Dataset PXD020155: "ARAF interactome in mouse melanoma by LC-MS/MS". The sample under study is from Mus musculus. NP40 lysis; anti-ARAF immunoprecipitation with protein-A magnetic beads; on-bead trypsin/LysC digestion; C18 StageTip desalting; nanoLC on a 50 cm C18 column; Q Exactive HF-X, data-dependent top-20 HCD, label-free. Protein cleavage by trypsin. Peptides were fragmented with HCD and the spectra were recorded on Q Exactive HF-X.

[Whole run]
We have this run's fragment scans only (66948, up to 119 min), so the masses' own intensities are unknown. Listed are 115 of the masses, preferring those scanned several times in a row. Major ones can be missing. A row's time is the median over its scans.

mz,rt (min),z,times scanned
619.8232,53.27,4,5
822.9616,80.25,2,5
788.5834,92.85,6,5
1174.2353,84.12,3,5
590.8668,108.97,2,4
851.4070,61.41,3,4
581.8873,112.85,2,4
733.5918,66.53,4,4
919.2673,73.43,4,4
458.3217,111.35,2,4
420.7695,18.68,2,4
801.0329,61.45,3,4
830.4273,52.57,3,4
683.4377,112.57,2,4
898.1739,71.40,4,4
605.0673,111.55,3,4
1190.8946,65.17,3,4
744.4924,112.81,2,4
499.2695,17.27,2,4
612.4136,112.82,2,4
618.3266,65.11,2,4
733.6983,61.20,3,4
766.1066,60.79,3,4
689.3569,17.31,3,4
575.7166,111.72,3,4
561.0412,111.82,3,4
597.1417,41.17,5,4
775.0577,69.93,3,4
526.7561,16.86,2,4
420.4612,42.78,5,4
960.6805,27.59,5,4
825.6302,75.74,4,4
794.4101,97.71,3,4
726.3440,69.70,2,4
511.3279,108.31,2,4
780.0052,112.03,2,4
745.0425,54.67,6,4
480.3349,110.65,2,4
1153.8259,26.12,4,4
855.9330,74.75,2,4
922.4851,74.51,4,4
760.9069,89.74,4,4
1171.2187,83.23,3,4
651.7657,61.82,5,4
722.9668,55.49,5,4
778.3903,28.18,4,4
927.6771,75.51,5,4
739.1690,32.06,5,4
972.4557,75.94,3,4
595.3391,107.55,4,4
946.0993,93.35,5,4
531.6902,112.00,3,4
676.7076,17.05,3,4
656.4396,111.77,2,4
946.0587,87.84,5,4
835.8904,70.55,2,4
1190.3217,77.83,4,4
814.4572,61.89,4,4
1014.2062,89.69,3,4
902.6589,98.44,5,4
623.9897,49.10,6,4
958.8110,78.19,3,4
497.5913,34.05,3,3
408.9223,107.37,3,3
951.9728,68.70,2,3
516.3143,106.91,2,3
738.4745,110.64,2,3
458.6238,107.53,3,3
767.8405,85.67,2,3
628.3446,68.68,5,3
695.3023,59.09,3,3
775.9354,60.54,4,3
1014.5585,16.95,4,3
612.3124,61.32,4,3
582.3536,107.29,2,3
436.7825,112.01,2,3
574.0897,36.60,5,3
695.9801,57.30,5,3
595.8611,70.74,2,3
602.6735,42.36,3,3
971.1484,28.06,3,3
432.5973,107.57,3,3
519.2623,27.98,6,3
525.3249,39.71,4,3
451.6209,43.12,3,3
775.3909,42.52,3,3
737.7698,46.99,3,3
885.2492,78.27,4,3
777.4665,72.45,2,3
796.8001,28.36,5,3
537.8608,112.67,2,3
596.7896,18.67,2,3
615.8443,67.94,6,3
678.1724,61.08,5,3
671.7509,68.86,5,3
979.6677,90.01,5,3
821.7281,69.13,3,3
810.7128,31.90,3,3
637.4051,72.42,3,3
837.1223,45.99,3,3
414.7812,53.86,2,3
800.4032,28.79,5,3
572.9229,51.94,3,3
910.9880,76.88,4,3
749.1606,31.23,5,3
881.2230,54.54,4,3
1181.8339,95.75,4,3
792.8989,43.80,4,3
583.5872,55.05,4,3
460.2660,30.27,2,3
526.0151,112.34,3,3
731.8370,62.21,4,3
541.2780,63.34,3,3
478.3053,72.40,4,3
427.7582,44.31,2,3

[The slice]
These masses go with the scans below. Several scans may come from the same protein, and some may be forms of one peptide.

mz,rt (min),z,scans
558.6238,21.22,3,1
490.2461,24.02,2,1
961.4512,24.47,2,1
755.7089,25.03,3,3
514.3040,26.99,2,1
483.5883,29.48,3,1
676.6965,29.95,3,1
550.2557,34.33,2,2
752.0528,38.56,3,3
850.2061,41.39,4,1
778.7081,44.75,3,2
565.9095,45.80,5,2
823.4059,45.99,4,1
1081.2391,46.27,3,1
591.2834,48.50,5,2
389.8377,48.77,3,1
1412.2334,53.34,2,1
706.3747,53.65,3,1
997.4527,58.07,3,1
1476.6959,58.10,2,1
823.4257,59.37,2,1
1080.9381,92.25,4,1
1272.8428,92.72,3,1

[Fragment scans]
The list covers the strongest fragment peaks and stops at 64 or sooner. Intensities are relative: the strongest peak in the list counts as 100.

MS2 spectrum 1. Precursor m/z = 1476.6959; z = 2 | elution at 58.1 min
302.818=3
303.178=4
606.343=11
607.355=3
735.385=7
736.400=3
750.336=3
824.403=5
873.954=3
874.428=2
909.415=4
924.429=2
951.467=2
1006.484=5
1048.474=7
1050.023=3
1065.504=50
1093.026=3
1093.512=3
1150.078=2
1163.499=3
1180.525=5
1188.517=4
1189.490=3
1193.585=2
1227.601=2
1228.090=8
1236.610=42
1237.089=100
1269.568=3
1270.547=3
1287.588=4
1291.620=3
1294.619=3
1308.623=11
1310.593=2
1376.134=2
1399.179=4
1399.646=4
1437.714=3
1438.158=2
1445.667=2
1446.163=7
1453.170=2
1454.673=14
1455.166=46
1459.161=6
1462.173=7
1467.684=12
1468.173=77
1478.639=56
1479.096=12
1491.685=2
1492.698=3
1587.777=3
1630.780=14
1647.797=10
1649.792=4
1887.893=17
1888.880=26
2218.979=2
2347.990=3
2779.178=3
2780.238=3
Likeliest peptide: TTYDSSLSSYTVPLEKDNSEEFRQR
Conf.: good
Next best: none
From: Ataxin-2-like protein (Atxn2l, Q7TQH0)
Peak assignments:
303.178,y2
606.343,y4
735.385,y5
750.336,b7-H2O
824.403,y13^2
873.954,y14^2
951.467,y7
1048.474,y8-NH3
1065.504,y8
1093.026,y18^2
1163.499,y9-NH3
1180.525,y9
1188.517,b11-H2O
1227.601,y21-H2O^2
1228.090,y21-NH3^2
1236.610,y21^2
1287.588,b12-H2O
1291.620,y10-NH3
1308.623,y10
1467.684,precursor-H2O^2
1468.173,precursor-NH3^2
1630.780,y13-NH3
1647.797,y13
1887.893,b17
1888.880,b17 iso1

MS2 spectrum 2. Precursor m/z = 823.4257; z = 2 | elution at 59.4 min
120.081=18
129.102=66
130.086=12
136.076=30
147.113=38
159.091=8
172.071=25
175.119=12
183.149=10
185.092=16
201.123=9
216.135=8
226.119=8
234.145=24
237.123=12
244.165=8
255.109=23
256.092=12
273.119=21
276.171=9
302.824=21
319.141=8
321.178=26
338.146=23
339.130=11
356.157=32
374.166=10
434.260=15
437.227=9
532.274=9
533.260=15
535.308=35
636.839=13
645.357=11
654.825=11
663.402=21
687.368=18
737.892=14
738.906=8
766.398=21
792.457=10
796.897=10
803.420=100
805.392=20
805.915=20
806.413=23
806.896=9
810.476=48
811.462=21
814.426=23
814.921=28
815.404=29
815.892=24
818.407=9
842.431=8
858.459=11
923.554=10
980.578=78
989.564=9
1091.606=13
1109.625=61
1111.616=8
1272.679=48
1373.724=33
Likeliest peptide: NGTTYEGIFKTLSSK
Conf.: firm
Next best: none
From: Ataxin-2-like protein (Atxn2l, Q7TQH0)
Peak assignments:
120.081,imm(F)
129.102,y1-H2O
130.086,y1-NH3
136.076,imm(Y)
147.113,y1
172.071,b2
201.123,LS internal
216.135,y2-H2O
234.145,y2
255.109,b3-H2O
256.092,b3-NH3
273.119,b3
276.171,FK internal
321.178,y3
356.157,b4-H2O
374.166,b4
434.260,y4
535.308,y5
636.839,y11^2
654.825,b12-NH3^2
663.402,y6
687.368,y12^2
737.892,y13^2
766.398,y14^2
792.457,y7-H2O
810.476,y7
814.426,precursor-H2O^2
814.921,precursor-H2O^2 iso1
923.554,y8
980.578,y9
1091.606,y10-H2O
1109.625,y10
1272.679,y11
1373.724,y12

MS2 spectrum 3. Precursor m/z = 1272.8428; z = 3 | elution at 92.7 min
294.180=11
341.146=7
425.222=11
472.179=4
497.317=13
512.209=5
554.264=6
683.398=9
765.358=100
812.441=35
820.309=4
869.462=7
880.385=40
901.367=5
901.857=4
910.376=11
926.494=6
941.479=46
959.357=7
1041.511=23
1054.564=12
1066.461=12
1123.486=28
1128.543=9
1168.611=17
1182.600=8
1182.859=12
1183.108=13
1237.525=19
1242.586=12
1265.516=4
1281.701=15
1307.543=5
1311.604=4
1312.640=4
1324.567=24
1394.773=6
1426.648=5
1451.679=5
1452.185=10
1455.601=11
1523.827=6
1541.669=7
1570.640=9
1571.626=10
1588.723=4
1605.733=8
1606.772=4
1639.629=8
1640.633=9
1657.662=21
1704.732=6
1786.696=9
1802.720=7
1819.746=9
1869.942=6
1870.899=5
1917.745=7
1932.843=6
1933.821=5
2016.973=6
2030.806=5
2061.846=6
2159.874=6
Likeliest peptide: VLQRWEGGDSNS[Phospho]DDYDLESDMSNGWDPNEMFK
Conf.: good
Next best: none
From: Ataxin-2-like protein (Atxn2l, Q7TQH0)
Peak assignments:
294.180,y2
341.146,PNE internal
425.222,y3
497.317,b4
554.264,y4
683.398,b5
765.358,y6
812.441,b6
820.309,b14^2
869.462,b7
880.385,y7
901.857,b15^2
910.376,b16-H3PO4^2
926.494,b8
959.357,b16^2
1041.511,b9
1066.461,y8
1123.486,y9
1128.543,b10
1237.525,y10
1242.586,b11
1307.543,y11-NH3
1311.604,b12-H3PO4
1324.567,y11
1426.648,b13-H3PO4
1455.601,y12
1541.669,b14-H3PO4
1570.640,y13
1639.629,b14
1640.633,y14-NH3
1657.662,y14
1704.732,b15-H3PO4
1786.696,y15
1802.720,b15
1819.746,b16-H3PO4
1917.745,b16
1932.843,b17-H3PO4
2030.806,b17
2061.846,b18-H3PO4
2159.874,b18

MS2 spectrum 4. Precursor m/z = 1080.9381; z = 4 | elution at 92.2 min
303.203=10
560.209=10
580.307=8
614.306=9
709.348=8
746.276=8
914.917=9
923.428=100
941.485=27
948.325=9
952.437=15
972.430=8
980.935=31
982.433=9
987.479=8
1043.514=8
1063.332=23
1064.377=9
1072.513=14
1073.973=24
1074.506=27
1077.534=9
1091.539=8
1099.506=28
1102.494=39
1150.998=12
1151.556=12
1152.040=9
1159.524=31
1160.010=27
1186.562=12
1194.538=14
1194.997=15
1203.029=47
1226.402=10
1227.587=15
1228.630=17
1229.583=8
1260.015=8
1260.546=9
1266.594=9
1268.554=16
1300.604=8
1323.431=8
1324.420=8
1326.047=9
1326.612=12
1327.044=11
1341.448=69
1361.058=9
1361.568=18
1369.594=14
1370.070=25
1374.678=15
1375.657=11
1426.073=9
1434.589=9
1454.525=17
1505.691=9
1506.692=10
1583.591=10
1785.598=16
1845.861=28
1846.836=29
Likeliest peptide: WEGGDSNSDDYDLESDMSNGWDPNEMFKFNEENYGVK
Conf.: firm
Next best: none
From: Ataxin-2-like protein (Atxn2l, Q7TQH0)
Peak assignments:
303.203,y3
580.307,y5
614.306,y10^2
709.348,y6
746.276,b7
914.917,y15-NH3^2
923.428,y15^2
948.325,b9
952.437,y8
972.430,y16-NH3^2
980.935,y16^2
1073.973,y17^2
1099.506,y9
1102.494,y18^2
1150.998,y19-NH3^2
1159.524,y19^2
1194.538,y20-NH3^2
1203.029,y20^2
1226.402,b11
1227.587,y10
1260.015,y21-NH3^2
1268.554,y21^2
1323.431,b12-H2O
1324.420,b12-NH3
1326.047,y22^2
1341.448,b12
1361.058,y23-NH3^2
1361.568,y23-NH3^2 iso1
1369.594,y23^2
1374.678,y11
1454.525,b13
1505.691,y12
1506.692,y12 iso1
1583.591,b14
1845.861,y15

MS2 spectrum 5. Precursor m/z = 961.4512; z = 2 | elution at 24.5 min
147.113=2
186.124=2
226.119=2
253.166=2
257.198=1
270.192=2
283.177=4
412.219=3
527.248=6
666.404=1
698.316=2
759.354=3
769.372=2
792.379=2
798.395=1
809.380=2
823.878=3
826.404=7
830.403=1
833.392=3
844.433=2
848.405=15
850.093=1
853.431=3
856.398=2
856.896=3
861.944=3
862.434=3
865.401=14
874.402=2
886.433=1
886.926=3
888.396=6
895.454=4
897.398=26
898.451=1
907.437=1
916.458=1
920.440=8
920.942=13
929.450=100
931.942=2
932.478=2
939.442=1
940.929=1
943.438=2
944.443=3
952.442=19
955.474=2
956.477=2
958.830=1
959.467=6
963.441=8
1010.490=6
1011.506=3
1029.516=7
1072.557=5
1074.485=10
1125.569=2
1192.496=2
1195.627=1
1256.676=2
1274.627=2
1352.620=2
Likeliest peptide: LRIAM[Oxidation]ENDDGRTEEEK
Conf.: firm
Next best: none
From: Ataxin-2-like protein (Atxn2l, Q7TQH0)
Peak assignments:
147.113,y1
253.166,b2-NH3
270.192,b2
759.354,b13^2
823.878,b14^2
830.403,y7-H2O
844.433,b7
848.405,y7
888.396,b15^2
929.450,precursor-CH4SO^2
952.442,precursor-H2O^2
959.467,b8
963.441,y8
1010.490,b9-CH4SO
1074.485,b9
1192.496,y10

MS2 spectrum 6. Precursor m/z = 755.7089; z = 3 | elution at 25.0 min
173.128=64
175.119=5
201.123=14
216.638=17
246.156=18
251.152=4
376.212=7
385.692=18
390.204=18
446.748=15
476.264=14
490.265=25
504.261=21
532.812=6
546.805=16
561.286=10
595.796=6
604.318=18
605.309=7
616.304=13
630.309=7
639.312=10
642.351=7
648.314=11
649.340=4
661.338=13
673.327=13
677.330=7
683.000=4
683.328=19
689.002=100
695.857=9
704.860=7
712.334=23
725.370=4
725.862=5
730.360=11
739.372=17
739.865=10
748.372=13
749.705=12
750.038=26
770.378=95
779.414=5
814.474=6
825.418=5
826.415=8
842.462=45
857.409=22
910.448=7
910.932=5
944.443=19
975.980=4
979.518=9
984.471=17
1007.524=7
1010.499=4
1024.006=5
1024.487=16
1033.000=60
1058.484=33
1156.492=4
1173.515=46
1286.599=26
Likeliest peptide: SLPPRGPHHLDNSSPGPGSEAR
Conf.: firm
Next best: none
From: Ataxin-2-like protein (Atxn2l, Q7TQH0)
Peak assignments:
173.128,a2
175.119,y1
201.123,b2
246.156,y2
251.152,HL internal
385.692,y8^2
490.265,b9^2
546.805,b10^2
604.318,b11^2
616.304,y6
661.338,b12^2
673.327,y7
689.002,y20^3
695.857,b13-H2O^2
704.860,b13^2
712.334,y14^2
739.372,b14-H2O^2
739.865,b14-NH3^2
748.372,b14^2
749.705,precursor-H2O^3
750.038,precursor-NH3^3
770.378,y8
825.418,b16^2
842.462,b8
857.409,y9
944.443,y10
979.518,b9
984.471,y19^2
1024.006,y20-H2O^2
1024.487,y20-NH3^2
1033.000,y20^2
1058.484,y11
1156.492,y12-NH3
1173.515,y12
1286.599,y13

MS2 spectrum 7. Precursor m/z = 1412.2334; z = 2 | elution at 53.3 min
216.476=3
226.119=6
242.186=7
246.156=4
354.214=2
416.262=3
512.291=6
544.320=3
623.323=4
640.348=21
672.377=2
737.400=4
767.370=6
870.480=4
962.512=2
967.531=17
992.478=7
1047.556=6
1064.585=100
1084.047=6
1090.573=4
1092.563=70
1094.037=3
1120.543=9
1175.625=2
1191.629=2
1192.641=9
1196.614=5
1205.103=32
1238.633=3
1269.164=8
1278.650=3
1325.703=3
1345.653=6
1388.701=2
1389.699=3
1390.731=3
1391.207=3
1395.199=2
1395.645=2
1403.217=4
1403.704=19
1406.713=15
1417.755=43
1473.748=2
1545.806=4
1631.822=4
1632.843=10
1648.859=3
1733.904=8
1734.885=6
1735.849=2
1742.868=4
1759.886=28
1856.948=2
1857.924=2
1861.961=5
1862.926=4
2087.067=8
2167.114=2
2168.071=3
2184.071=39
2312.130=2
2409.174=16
Likeliest peptide: [Acetyl]-MLKPQPPQQTSQPQQPPPTQQAVAR
Conf.: firm
Next best: none
From: Ataxin-2-like protein (Atxn2l, Q7TQH0)
Peak assignments:
226.119,PQ internal
242.186,LK internal
246.156,y2
354.214,KPQ internal
416.262,y4
512.291,b4
544.320,y5
623.323,b5-NH3
640.348,b5
672.377,y6
737.400,b6
870.480,y8
962.512,b8
967.531,y9
1047.556,y10-NH3
1064.585,y10
1084.047,y20-NH3^2
1090.573,b9
1092.563,y20^2
1175.625,y11-NH3
1191.629,b10
1192.641,y11
1196.614,y22-NH3^2
1269.164,y23^2
1278.650,b11
1325.703,y24^2
1388.701,b12-H2O
1389.699,b12-H2O iso1
1403.217,precursor-H2O^2
1403.704,precursor-NH3^2
1406.713,b12
1417.755,y13
1545.806,y14
1631.822,b14
1632.843,y15
1733.904,y16
1742.868,b15-NH3
1759.886,b15
1856.948,b16
1861.961,y17
2087.067,y19

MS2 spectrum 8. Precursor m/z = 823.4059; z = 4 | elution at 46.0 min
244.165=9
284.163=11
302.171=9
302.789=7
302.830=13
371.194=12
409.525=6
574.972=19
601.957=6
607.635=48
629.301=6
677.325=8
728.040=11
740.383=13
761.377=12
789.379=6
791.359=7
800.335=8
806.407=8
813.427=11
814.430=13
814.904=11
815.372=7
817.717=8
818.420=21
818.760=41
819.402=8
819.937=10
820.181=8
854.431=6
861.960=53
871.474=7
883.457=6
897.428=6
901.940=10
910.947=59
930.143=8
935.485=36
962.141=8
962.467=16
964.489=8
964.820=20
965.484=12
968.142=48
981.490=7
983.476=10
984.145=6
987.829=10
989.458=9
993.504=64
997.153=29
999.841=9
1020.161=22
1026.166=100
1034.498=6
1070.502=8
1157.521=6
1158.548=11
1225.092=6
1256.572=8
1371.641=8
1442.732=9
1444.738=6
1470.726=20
Likeliest peptide: TLSSPSNRPSGEASVPPTSAVGRMYPPRS[Phospho]PK
Conf.: good
Next best: none
From: a variant or close relative of Ataxin-2-like protein (Atxn2l, Q7TQH0)
Peak assignments:
244.165,y2
284.163,b3-H2O
302.171,b3
371.194,b4-H2O
607.635,y16^3
677.325,b14-H2O^2
761.377,y6
813.427,y15-H3PO4^2
861.960,y16-H3PO4^2
901.940,y16-H2O^2
910.947,y16^2
962.467,b20^2
968.142,y27^3
997.153,y28^3
1026.166,y29^3
1371.641,b14
1442.732,a15
1470.726,b15

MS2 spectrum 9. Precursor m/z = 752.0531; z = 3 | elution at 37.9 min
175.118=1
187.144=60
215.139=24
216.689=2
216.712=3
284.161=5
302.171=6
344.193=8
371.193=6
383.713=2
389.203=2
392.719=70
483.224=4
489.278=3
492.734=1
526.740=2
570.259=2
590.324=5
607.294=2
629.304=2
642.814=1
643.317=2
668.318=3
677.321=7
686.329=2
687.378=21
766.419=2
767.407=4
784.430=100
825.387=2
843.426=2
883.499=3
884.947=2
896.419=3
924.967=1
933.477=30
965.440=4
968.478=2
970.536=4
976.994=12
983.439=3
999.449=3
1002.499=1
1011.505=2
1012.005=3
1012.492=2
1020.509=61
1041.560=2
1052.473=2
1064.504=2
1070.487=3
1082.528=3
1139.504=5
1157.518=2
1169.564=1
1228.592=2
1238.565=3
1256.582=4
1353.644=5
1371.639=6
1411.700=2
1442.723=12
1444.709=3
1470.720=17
Relative to scan 8, the neutral mass is about 1036.46 Da lighter. Shared peaks include that scan's b3, b14 and b15. Shifted by that mass, divided by the ion's charge: that scan's y16^2 to 392.719 (y8^2 here).
Likeliest peptide: TLSSPSNRPSGEASVPPTSAVGR
Conf.: firm
Next best: none
From: a variant or close relative of Ataxin-2-like protein (Atxn2l, Q7TQH0)
Peak assignments:
175.118,y1
187.144,a2
215.139,b2
284.161,b3-H2O
302.171,b3
344.193,y7^2
371.193,b4-H2O
383.713,y8-H2O^2
389.203,b4
392.719,y8^2
489.278,y5
590.324,y6
607.294,b12^2
642.814,b13^2
643.317,b13^2 iso1
677.321,b14-H2O^2
686.329,b14^2
687.378,y7
766.419,y8-H2O
767.407,y8-NH3
784.430,y8
843.426,b8
883.499,y9
884.947,y18^2
924.967,y19-NH3^2
933.477,y19^2
968.478,y20-NH3^2
970.536,y10
976.994,y20^2
1011.505,y21-H2O^2
1012.005,b21^2
1020.509,y21^2
1041.560,y11
1353.644,b14-H2O
1371.639,b14
1442.723,a15
1470.720,b15

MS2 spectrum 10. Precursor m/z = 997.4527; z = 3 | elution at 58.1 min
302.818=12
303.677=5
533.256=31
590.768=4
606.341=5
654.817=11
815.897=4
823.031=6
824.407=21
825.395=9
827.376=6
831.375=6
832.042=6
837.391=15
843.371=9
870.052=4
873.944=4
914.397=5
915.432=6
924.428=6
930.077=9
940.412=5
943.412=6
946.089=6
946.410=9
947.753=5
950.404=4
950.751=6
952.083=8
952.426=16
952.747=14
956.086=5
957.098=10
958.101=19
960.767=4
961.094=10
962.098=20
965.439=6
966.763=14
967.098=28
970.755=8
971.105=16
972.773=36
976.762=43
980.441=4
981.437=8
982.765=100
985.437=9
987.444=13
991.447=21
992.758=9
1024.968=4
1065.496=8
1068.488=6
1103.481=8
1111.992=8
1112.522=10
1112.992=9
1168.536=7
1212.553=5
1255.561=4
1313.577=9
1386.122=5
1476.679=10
Likeliest peptide: TTYDSSLSSYTVPLEKDNSEEFRQR plus a potassium ion in place of a proton (+37.956 Da), site not determined
Conf.: tentative
Next best: none
From: Ataxin-2-like protein (Atxn2l, Q7TQH0), if the peptide is right
Peak assignments:
303.677,y4^2
533.256,y8^2
590.768,y9^2
606.341,y4
654.817,y10^2
843.371,y13^2
930.077,y23^3
991.447,precursor-H2O^3
1024.968,y16^2
1065.496,y8
1068.488,y17^2
1103.481,y18-NH3^2
1111.992,y18^2
1168.536,y19^2
1255.561,y21^2
1386.122,y23-NH3^2

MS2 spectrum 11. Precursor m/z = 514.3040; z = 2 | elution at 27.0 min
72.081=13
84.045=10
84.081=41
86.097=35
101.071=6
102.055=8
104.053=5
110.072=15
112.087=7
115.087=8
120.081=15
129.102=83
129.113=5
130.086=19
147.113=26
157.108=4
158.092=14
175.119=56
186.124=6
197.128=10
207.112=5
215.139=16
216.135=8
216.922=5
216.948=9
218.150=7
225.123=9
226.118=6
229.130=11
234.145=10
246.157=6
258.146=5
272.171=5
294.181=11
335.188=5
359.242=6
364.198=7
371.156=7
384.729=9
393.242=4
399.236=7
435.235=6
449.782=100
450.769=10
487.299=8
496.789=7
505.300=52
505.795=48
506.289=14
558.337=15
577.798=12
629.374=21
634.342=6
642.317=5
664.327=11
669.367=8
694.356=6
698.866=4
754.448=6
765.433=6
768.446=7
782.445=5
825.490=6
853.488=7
Likeliest peptide: ELRAAQLAR
Conf.: firm
Next best: none
From: Ataxin-2-like protein (Atxn2l, Q7TQH0)
Peak assignments:
84.045,imm(E-H2O)
86.097,imm(L/I)
101.071,imm(Q)
102.055,a1
112.087,imm(R-NH3)
129.113,imm(R)
157.108,y1-H2O
158.092,y1-NH3
175.119,y1
215.139,a2
225.123,b2-H2O
229.130,y2-NH3
246.157,y2
335.188,b6^2
359.242,y3
384.729,y7-NH3^2
393.242,y7^2
399.236,b3
449.782,y8^2
487.299,y4
505.300,precursor-H2O^2
505.795,precursor-NH3^2
558.337,y5
629.374,y6
669.367,b6
768.446,y7-NH3
782.445,b7
825.490,a8
853.488,b8

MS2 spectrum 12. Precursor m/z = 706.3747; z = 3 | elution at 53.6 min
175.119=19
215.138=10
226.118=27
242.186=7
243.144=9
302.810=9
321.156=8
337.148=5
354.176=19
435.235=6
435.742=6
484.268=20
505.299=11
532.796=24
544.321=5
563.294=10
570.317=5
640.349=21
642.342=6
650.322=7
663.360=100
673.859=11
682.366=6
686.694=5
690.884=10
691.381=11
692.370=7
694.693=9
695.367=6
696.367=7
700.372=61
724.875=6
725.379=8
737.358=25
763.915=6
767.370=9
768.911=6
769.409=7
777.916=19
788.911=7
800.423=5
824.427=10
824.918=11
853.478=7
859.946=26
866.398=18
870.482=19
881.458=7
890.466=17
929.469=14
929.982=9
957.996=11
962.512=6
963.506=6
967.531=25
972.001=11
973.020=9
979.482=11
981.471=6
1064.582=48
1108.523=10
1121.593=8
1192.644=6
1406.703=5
Likeliest peptide: ELRAAQLAREIESSPQYR
Conf.: firm
Next best: none
From: Ataxin-2-like protein (Atxn2l, Q7TQH0)
Peak assignments:
175.119,y1
215.138,a2
226.118,PQ internal
321.156,y2-NH3
505.299,b9^2
563.294,y4
650.322,y5
663.360,y17^3
682.366,b12-NH3^2
690.884,b12^2
691.381,b12^2 iso1
700.372,precursor-H2O^3
724.875,y12^2
725.379,y12^2 iso1
737.358,y6
768.911,b14-H2O^2
769.409,b14-NH3^2
777.916,b14^2
788.911,y13^2
824.427,y14^2
853.478,b8
859.946,y15^2
866.398,y7
881.458,b16-H2O^2
890.466,b16^2
929.469,y16-NH3^2
972.001,b17^2
979.482,y8
1108.523,y9
1121.593,b10-NH3

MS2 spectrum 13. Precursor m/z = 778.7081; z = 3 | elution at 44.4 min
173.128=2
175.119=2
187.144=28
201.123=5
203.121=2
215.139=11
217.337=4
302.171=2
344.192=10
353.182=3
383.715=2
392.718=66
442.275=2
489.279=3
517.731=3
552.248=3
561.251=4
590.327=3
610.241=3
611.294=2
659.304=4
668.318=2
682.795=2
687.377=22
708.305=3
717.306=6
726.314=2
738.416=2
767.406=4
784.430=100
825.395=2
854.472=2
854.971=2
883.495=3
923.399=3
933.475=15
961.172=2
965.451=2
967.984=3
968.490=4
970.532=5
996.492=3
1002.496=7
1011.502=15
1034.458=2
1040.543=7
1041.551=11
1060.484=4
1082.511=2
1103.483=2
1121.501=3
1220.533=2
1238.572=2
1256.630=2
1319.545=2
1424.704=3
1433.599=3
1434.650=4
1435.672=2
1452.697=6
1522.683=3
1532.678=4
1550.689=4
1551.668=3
Relative to scan 9, this peptide measures about 79.96 Da heavier. Shared peaks include that scan's y6, y7, y7^2, y8, y8^2, y9, y10 and y19^2. Moved by the same mass, divided by the ion's charge: scan 9's b8 to 923.399, b13^2 to 682.795, b14^2 to 726.314, b15 to 1550.689, y21^2 to 1060.484.
Likeliest peptide: TLSS[Phospho]PSNRPSGEASVPPTSAVGR
Conf.: firm
Next best: none
From: a variant or close relative of Ataxin-2-like protein (Atxn2l, Q7TQH0)
Peak assignments:
173.128,LS-CO internal
175.119,y1
187.144,a2
201.123,LS internal
215.139,b2
302.171,b3
344.192,y7^2
383.715,y8-H2O^2
392.718,y8^2
489.279,y5
590.327,y6
682.795,b13^2
687.377,y7
717.306,b14-H2O^2
726.314,b14^2
767.406,y8-NH3
784.430,y8
883.495,y9
923.399,b8
933.475,y19^2
967.984,y20-H3PO4^2
968.490,y20-H3PO4^2 iso1
970.532,y10
1011.502,y21-H3PO4^2
1060.484,y21^2
1433.599,b14-H2O
1452.697,b15-H3PO4
1522.683,a15
1532.678,b15-H2O
1550.689,b15

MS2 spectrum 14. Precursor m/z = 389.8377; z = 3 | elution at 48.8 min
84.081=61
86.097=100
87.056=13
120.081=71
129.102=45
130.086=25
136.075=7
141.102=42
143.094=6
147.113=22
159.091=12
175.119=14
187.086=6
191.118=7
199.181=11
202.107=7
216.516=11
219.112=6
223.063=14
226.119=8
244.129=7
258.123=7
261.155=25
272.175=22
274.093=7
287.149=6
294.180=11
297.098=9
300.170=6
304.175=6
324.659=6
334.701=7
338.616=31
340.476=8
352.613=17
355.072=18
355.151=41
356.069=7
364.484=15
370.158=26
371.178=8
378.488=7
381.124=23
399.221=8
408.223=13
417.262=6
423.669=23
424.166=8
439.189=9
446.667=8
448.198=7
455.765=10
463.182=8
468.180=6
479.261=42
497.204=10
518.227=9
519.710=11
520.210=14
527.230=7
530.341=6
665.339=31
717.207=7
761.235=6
Against scan 2, the neutral mass is about 478.35 Da lighter. Shared peaks include that scan's y1. Moved by the same mass, divided by the ion's charge: scan 2's y12^2 to 448.198 (y7^2 here), y14^2 to 527.230 (y9^2 here).
Likeliest peptide: NGTTYEGIFK and a calcium ion in place of two protons (+37.947 Da), position not fixed by the fragments
Conf.: tentative
Next best: none
From: Ataxin-2-like protein (Atxn2l, Q7TQH0), if the peptide is right
Peak assignments:
84.081,imm(K-NH3)
86.097,imm(L/I)
87.056,a1
120.081,imm(F)
129.102,y1-H2O
130.086,y1-NH3
136.075,imm(Y)
147.113,y1
294.180,y2
439.189,y7-H2O^2
448.198,y7^2
518.227,y9-H2O^2
520.210,b5-NH3
527.230,y9^2
761.235,b7

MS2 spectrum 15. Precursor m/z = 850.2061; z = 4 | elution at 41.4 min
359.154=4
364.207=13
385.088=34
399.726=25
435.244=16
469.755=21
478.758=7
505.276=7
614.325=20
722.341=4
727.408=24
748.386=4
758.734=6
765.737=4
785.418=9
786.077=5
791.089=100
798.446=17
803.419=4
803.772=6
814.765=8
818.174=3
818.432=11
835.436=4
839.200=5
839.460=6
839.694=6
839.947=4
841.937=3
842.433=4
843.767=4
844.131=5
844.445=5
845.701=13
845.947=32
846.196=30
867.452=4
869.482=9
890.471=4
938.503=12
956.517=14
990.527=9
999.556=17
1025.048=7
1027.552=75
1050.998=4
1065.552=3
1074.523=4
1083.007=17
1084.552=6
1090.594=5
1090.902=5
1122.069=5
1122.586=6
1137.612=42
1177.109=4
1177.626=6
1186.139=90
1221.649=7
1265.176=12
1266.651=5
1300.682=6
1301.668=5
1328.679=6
Likeliest peptide: RGAESILAASAPPQHQERPGAVAIGSVRGQTTGK
Conf.: good
Next best: none
From: Ataxin-2-like protein (Atxn2l, Q7TQH0)
Peak assignments:
364.207,b7^2
399.726,b8^2
435.244,b9^2
469.755,b10-H2O^2
478.758,b10^2
505.276,b11-H2O^2
614.325,b6
727.408,b7
758.734,y22^3
765.737,b23^3
791.089,y23^3
798.446,b8
803.419,b24^3
814.765,y24^3
843.767,y25^3
845.701,precursor-H2O^4
845.947,precursor-NH3^4
846.196,precursor-NH3^4 iso1
867.452,y26^3
869.482,b9
938.503,b10-H2O
956.517,b10
990.527,y10
999.556,a11
1025.048,y20^2
1027.552,b11
1065.552,b32^3
1084.552,b33^3
1137.612,y22^2
1177.109,y23-H2O^2
1177.626,y23-NH3^2
1186.139,y23^2
1221.649,b13
1265.176,y25^2
1300.682,y26^2

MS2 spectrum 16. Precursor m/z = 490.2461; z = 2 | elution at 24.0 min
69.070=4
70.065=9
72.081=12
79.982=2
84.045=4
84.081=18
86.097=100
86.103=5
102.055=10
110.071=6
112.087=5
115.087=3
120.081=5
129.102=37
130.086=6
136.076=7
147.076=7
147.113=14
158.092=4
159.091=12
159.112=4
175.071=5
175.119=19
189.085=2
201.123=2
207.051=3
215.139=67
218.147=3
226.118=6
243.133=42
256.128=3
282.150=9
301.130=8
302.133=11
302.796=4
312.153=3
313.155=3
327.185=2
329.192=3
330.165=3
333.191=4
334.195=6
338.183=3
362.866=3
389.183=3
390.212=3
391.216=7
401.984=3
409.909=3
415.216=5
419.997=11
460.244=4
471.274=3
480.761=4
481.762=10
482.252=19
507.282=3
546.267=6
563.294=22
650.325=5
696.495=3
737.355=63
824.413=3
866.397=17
Against scan 12, the neutral mass is about 1137.62 Da lighter. Shared peaks include that scan's y1, y4, y5, y6 and y7.
Likeliest peptide: IESSPQYR
Conf.: firm
Next best: none
From: Ataxin-2-like protein (Atxn2l, Q7TQH0)
Peak assignments:
70.065,imm(P)
84.045,imm(E-H2O)
86.097,imm(L/I)
102.055,imm(E)
112.087,imm(R-NH3)
136.076,imm(Y)
147.076,SS-CO internal
158.092,y1-NH3
175.071,SS internal
175.119,y1
215.139,a2
226.118,PQ internal
243.133,b2
282.150,y4^2
312.153,b3-H2O
330.165,b3
338.183,y2
389.183,PQY internal
546.267,y4-NH3
563.294,y4
650.325,y5
737.355,y6
866.397,y7

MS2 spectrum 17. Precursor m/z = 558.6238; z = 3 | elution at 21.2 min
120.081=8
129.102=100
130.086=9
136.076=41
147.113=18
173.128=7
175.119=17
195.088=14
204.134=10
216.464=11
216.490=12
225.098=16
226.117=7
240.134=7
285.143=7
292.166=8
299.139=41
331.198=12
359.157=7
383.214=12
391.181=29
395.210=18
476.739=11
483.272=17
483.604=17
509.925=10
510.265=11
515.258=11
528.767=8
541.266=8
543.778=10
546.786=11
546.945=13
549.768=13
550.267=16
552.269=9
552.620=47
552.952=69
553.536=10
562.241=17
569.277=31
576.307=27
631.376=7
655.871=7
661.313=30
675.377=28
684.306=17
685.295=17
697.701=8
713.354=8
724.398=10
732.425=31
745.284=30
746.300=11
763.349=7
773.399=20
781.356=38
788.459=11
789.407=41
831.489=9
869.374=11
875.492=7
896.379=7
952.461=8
Likeliest peptide: QGSGRESPSLVSREGK
Conf.: good
Next best: none
From: Ataxin-2-like protein (Atxn2l, Q7TQH0)
Peak assignments:
129.102,y1-H2O
130.086,y1-NH3
147.113,y1
204.134,y2
299.139,b6-H2O^2
391.181,b8-H2O^2
541.266,b11-NH3^2
552.620,precursor-H2O^3
552.952,precursor-NH3^3
576.307,y5
675.377,y6
684.306,b7-H2O
685.295,b7-NH3
773.399,y15^2
781.356,b8-H2O
788.459,y7
869.374,b9-NH3
875.492,y8

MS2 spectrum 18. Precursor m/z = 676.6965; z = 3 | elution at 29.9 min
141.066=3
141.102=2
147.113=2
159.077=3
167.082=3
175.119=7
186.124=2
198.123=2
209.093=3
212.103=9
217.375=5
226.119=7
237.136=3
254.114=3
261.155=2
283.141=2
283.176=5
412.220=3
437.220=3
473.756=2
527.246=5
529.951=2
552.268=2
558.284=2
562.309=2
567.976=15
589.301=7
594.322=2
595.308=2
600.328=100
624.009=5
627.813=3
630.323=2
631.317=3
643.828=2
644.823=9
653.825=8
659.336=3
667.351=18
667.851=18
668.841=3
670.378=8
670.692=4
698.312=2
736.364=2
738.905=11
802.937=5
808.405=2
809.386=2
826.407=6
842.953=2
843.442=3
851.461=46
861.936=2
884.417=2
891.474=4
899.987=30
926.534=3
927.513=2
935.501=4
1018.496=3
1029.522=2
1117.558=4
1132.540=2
Likeliest peptide: ASAPPQHQERPGAVAIGSVR
Conf.: good
Next best: none
From: Ataxin-2-like protein (Atxn2l, Q7TQH0)
Peak assignments:
141.066,b2-H2O
159.077,b2
175.119,y1
212.103,b3-H2O
226.119,PGA internal
552.268,b6
600.328,y17^3
624.009,y18^3
670.378,y13^2
670.692,precursor-H2O^3
738.905,y14^2
802.937,y15^2
842.953,y16-NH3^2
851.461,y16^2
891.474,y17-NH3^2
899.987,y17^2
926.534,y10
935.501,y18^2

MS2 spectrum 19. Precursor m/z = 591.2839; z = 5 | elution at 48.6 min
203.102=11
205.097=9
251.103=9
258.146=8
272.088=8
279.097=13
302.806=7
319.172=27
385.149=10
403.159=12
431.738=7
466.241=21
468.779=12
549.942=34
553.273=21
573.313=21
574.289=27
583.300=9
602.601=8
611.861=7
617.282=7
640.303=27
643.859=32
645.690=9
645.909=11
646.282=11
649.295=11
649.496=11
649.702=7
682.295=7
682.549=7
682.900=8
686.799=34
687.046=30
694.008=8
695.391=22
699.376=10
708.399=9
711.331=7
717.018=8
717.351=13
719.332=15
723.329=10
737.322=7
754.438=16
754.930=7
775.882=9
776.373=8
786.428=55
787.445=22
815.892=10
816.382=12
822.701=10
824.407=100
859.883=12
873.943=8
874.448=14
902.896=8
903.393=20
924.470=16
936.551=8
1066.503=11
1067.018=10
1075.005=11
Likeliest peptide: TTYDSSLSSYTVPLEKDNSEEFRQR
Conf.: good
Next best: none
From: Ataxin-2-like protein (Atxn2l, Q7TQH0)
Peak assignments:
203.102,b2
549.942,y13^3
775.882,y12^2
815.892,y13-NH3^2
824.407,y13^2
873.943,y14^2
874.448,y14^2 iso1
924.470,y15^2

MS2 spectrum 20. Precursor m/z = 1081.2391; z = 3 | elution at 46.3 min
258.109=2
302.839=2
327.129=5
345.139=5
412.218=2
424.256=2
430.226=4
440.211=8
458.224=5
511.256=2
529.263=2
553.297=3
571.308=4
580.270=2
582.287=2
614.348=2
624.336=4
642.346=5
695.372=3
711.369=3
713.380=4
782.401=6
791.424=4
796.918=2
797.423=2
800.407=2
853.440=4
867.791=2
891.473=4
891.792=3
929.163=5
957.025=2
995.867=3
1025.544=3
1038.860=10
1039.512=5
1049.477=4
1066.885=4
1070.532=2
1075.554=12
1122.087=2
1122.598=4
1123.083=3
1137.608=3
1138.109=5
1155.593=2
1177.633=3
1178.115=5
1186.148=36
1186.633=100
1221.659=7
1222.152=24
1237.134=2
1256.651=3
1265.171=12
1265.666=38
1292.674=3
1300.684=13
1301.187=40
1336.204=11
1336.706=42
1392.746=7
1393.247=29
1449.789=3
Against scan 15, this peptide measures about 156.10 Da lighter. Shared peaks include scan 15's y22^2, y25^2 and y26^2. Moved by the same mass: that scan's b6 to 458.224 (b5 here), b7 to 571.308 (b6 here), b8 to 642.346 (b7 here), b9 to 713.380 (b8 here), b10 to 800.407 (b9 here).
Likeliest peptide: GAESILAASAPPQHQERPGAVAIGSVRGQTTGK
Conf.: good
Next best: none
From: Ataxin-2-like protein (Atxn2l, Q7TQH0)
Peak assignments:
258.109,b3
327.129,b4-H2O
345.139,b4
440.211,b5-H2O
458.224,b5
553.297,b6-H2O
571.308,b6
614.348,a7
624.336,b7-H2O
642.346,b7
695.372,b8-H2O
713.380,b8
782.401,b9-H2O
800.407,b9
853.440,b10-H2O
1075.554,precursor-NH3^3
1137.608,y22^2
1138.109,y22^2 iso1
1221.659,y24^2
1256.651,y25-NH3^2
1265.171,y25^2
1300.684,y26^2
1336.204,y27^2
1392.746,y28^2

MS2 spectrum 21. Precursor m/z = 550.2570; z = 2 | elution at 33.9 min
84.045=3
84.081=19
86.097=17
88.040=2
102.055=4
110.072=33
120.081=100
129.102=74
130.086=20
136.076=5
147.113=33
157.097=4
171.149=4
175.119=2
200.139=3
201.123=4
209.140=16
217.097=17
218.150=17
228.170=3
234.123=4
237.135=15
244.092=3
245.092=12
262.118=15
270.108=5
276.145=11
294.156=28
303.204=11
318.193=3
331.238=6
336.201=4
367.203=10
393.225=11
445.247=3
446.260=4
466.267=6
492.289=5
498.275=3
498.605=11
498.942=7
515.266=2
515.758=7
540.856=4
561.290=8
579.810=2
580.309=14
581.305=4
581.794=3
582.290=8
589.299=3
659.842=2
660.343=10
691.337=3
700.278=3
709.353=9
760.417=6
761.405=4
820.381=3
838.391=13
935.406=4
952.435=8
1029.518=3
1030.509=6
Relative to scan 4, this peptide measures about 3221.22 Da lighter. Recurring here: scan 4's y3, y5, y6 and y8.
Likeliest peptide: FNEENYGVK
Conf.: firm
Next best: none
From: Ataxin-2-like protein (Atxn2l, Q7TQH0)
Peak assignments:
84.045,imm(E-H2O)
84.081,imm(K-NH3)
102.055,imm(E)
120.081,imm(F)
129.102,y1-H2O
130.086,y1-NH3
136.076,imm(Y)
147.113,y1
228.170,y2-H2O
234.123,a2
245.092,b2-NH3
262.118,b2
303.204,y3
466.267,y4
580.309,y5
691.337,y6-H2O
709.353,y6
820.381,y7-H2O
838.391,y7
952.435,y8

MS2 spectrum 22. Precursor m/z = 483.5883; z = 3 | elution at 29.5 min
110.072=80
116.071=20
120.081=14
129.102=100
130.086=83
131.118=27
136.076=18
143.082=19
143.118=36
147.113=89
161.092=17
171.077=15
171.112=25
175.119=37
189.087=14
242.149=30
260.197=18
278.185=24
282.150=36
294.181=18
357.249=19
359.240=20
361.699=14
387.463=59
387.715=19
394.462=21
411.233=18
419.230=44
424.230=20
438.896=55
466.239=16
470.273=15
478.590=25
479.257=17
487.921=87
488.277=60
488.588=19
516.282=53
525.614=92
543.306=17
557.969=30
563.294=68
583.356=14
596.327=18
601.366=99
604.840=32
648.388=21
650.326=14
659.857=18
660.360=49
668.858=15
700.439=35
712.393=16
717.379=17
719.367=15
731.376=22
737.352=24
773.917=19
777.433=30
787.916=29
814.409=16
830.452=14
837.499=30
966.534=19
Against scan 16, this peptide measures about 469.27 Da heavier. The peaks in common include scan 16's y1, y4, y4^2, y5 and y6. Moved by the same mass: scan 16's b2 to 712.393 (b6 here).
Likeliest peptide: LAREIESSPQYR
Conf.: good
Next best: none
From: Ataxin-2-like protein (Atxn2l, Q7TQH0)
Peak assignments:
136.076,imm(Y)
175.119,y1
282.150,y4^2
466.239,y3
470.273,b4
563.294,y4
583.356,b5
650.326,y5
712.393,b6
737.352,y6

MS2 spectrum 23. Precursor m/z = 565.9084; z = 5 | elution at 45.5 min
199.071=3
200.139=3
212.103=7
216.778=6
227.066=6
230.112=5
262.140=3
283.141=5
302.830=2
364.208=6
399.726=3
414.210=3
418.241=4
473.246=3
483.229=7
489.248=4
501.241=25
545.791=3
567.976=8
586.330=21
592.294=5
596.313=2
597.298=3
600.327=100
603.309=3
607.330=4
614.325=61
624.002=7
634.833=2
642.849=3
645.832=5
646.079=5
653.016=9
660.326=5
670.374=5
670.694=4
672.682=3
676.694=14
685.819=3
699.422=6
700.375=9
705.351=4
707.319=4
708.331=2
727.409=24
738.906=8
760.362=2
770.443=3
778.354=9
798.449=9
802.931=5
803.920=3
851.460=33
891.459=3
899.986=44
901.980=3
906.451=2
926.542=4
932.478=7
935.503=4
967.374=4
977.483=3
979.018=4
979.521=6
Compared with scan 15, the neutral mass is about 572.29 Da lighter. Shared peaks include scan 15's b6, b7, b7^2, b8 and b8^2. Shifted by that mass, divided by the ion's charge: that scan's y10 to 418.241 (y4 here), y20^2 to 738.906 (y14^2 here), y22^2 to 851.460 (y16^2 here), y22^3 to 567.976 (y16^3 here), y23^2 to 899.986 (y17^2 here).
Likeliest peptide: RGAESILAASAPPQHQERPGAVAIGSVR
Conf.: firm
Next best: none
From: Ataxin-2-like protein (Atxn2l, Q7TQH0)
Peak assignments:
212.103,AAS-H2O internal
230.112,AAS internal
364.208,b7^2
399.726,b8^2
414.210,b4
418.241,y4
473.246,a5
483.229,b5-H2O
501.241,b5
567.976,y16^3
586.330,a6
596.313,b6-H2O
597.298,b6-NH3
600.327,y17^3
614.325,b6
624.002,y18^3
653.016,y19^3
670.374,y13^2
676.694,y20^3
700.375,y21^3
727.409,b7
738.906,y14^2
798.449,b8
802.931,y15^2
851.460,y16^2
899.986,y17^2
926.542,y10
935.503,y18^2
979.018,y19^2
979.521,y19^2 iso1

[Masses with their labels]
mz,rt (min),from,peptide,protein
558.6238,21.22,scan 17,QGSGRESPSLVSREGK,Atxn2l
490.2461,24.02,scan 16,IESSPQYR,Atxn2l
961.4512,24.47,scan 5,LRIAM[Oxidation]ENDDGRTEEEK,Atxn2l
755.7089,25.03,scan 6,SLPPRGPHHLDNSSPGPGSEAR,Atxn2l
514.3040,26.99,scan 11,ELRAAQLAR,Atxn2l
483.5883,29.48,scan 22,LAREIESSPQYR,Atxn2l
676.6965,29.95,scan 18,ASAPPQHQERPGAVAIGSVR,Atxn2l
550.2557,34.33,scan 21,FNEENYGVK,Atxn2l
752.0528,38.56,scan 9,TLSSPSNRPSGEASVPPTSAVGR,a variant or close relative of Atxn2l
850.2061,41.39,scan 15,RGAESILAASAPPQHQERPGAVAIGSVRGQTTGK,Atxn2l
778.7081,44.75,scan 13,TLSS[Phospho]PSNRPSGEASVPPTSAVGR,a variant or close relative of Atxn2l
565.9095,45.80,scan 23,RGAESILAASAPPQHQERPGAVAIGSVR,Atxn2l
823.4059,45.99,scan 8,TLSSPSNRPSGEASVPPTSAVGRMYPPRS[Phospho]PK,a variant or close relative of Atxn2l
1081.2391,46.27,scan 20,GAESILAASAPPQHQERPGAVAIGSVRGQTTGK,Atxn2l
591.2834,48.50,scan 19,TTYDSSLSSYTVPLEKDNSEEFRQR,Atxn2l
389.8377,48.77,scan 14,NGTTYEGIFK + a calcium ion in place of two protons (+37.947 Da) (site open) (uncertain),"Atxn2l, if the peptide is right"
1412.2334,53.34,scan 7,[Acetyl]-MLKPQPPQQTSQPQQPPPTQQAVAR,Atxn2l
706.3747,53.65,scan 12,ELRAAQLAREIESSPQYR,Atxn2l
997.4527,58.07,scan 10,"TTYDSSLSSYTVPLEKDNSEEFRQR, carrying a potassium ion in place of a proton (+37.956 Da) at an undetermined site (only a guess)","Atxn2l, if the peptide is right"
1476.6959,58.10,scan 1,TTYDSSLSSYTVPLEKDNSEEFRQR,Atxn2l
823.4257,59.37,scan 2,NGTTYEGIFKTLSSK,Atxn2l
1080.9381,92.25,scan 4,WEGGDSNSDDYDLESDMSNGWDPNEMFKFNEENYGVK,Atxn2l
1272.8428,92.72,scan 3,VLQRWEGGDSNS[Phospho]DDYDLESDMSNGWDPNEMFK,Atxn2l

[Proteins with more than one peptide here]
- Scans 1, 2, 3, 4, 5, 6, 7, 8, 9, 11, 12, 13, 15, 16, 17, 18, 19, 20, 21, 22 and 23: 19 peptides of Ataxin-2-like protein (Atxn2l, Q7TQH0) or of its close relatives. Scans 10 and 14 may belong here too.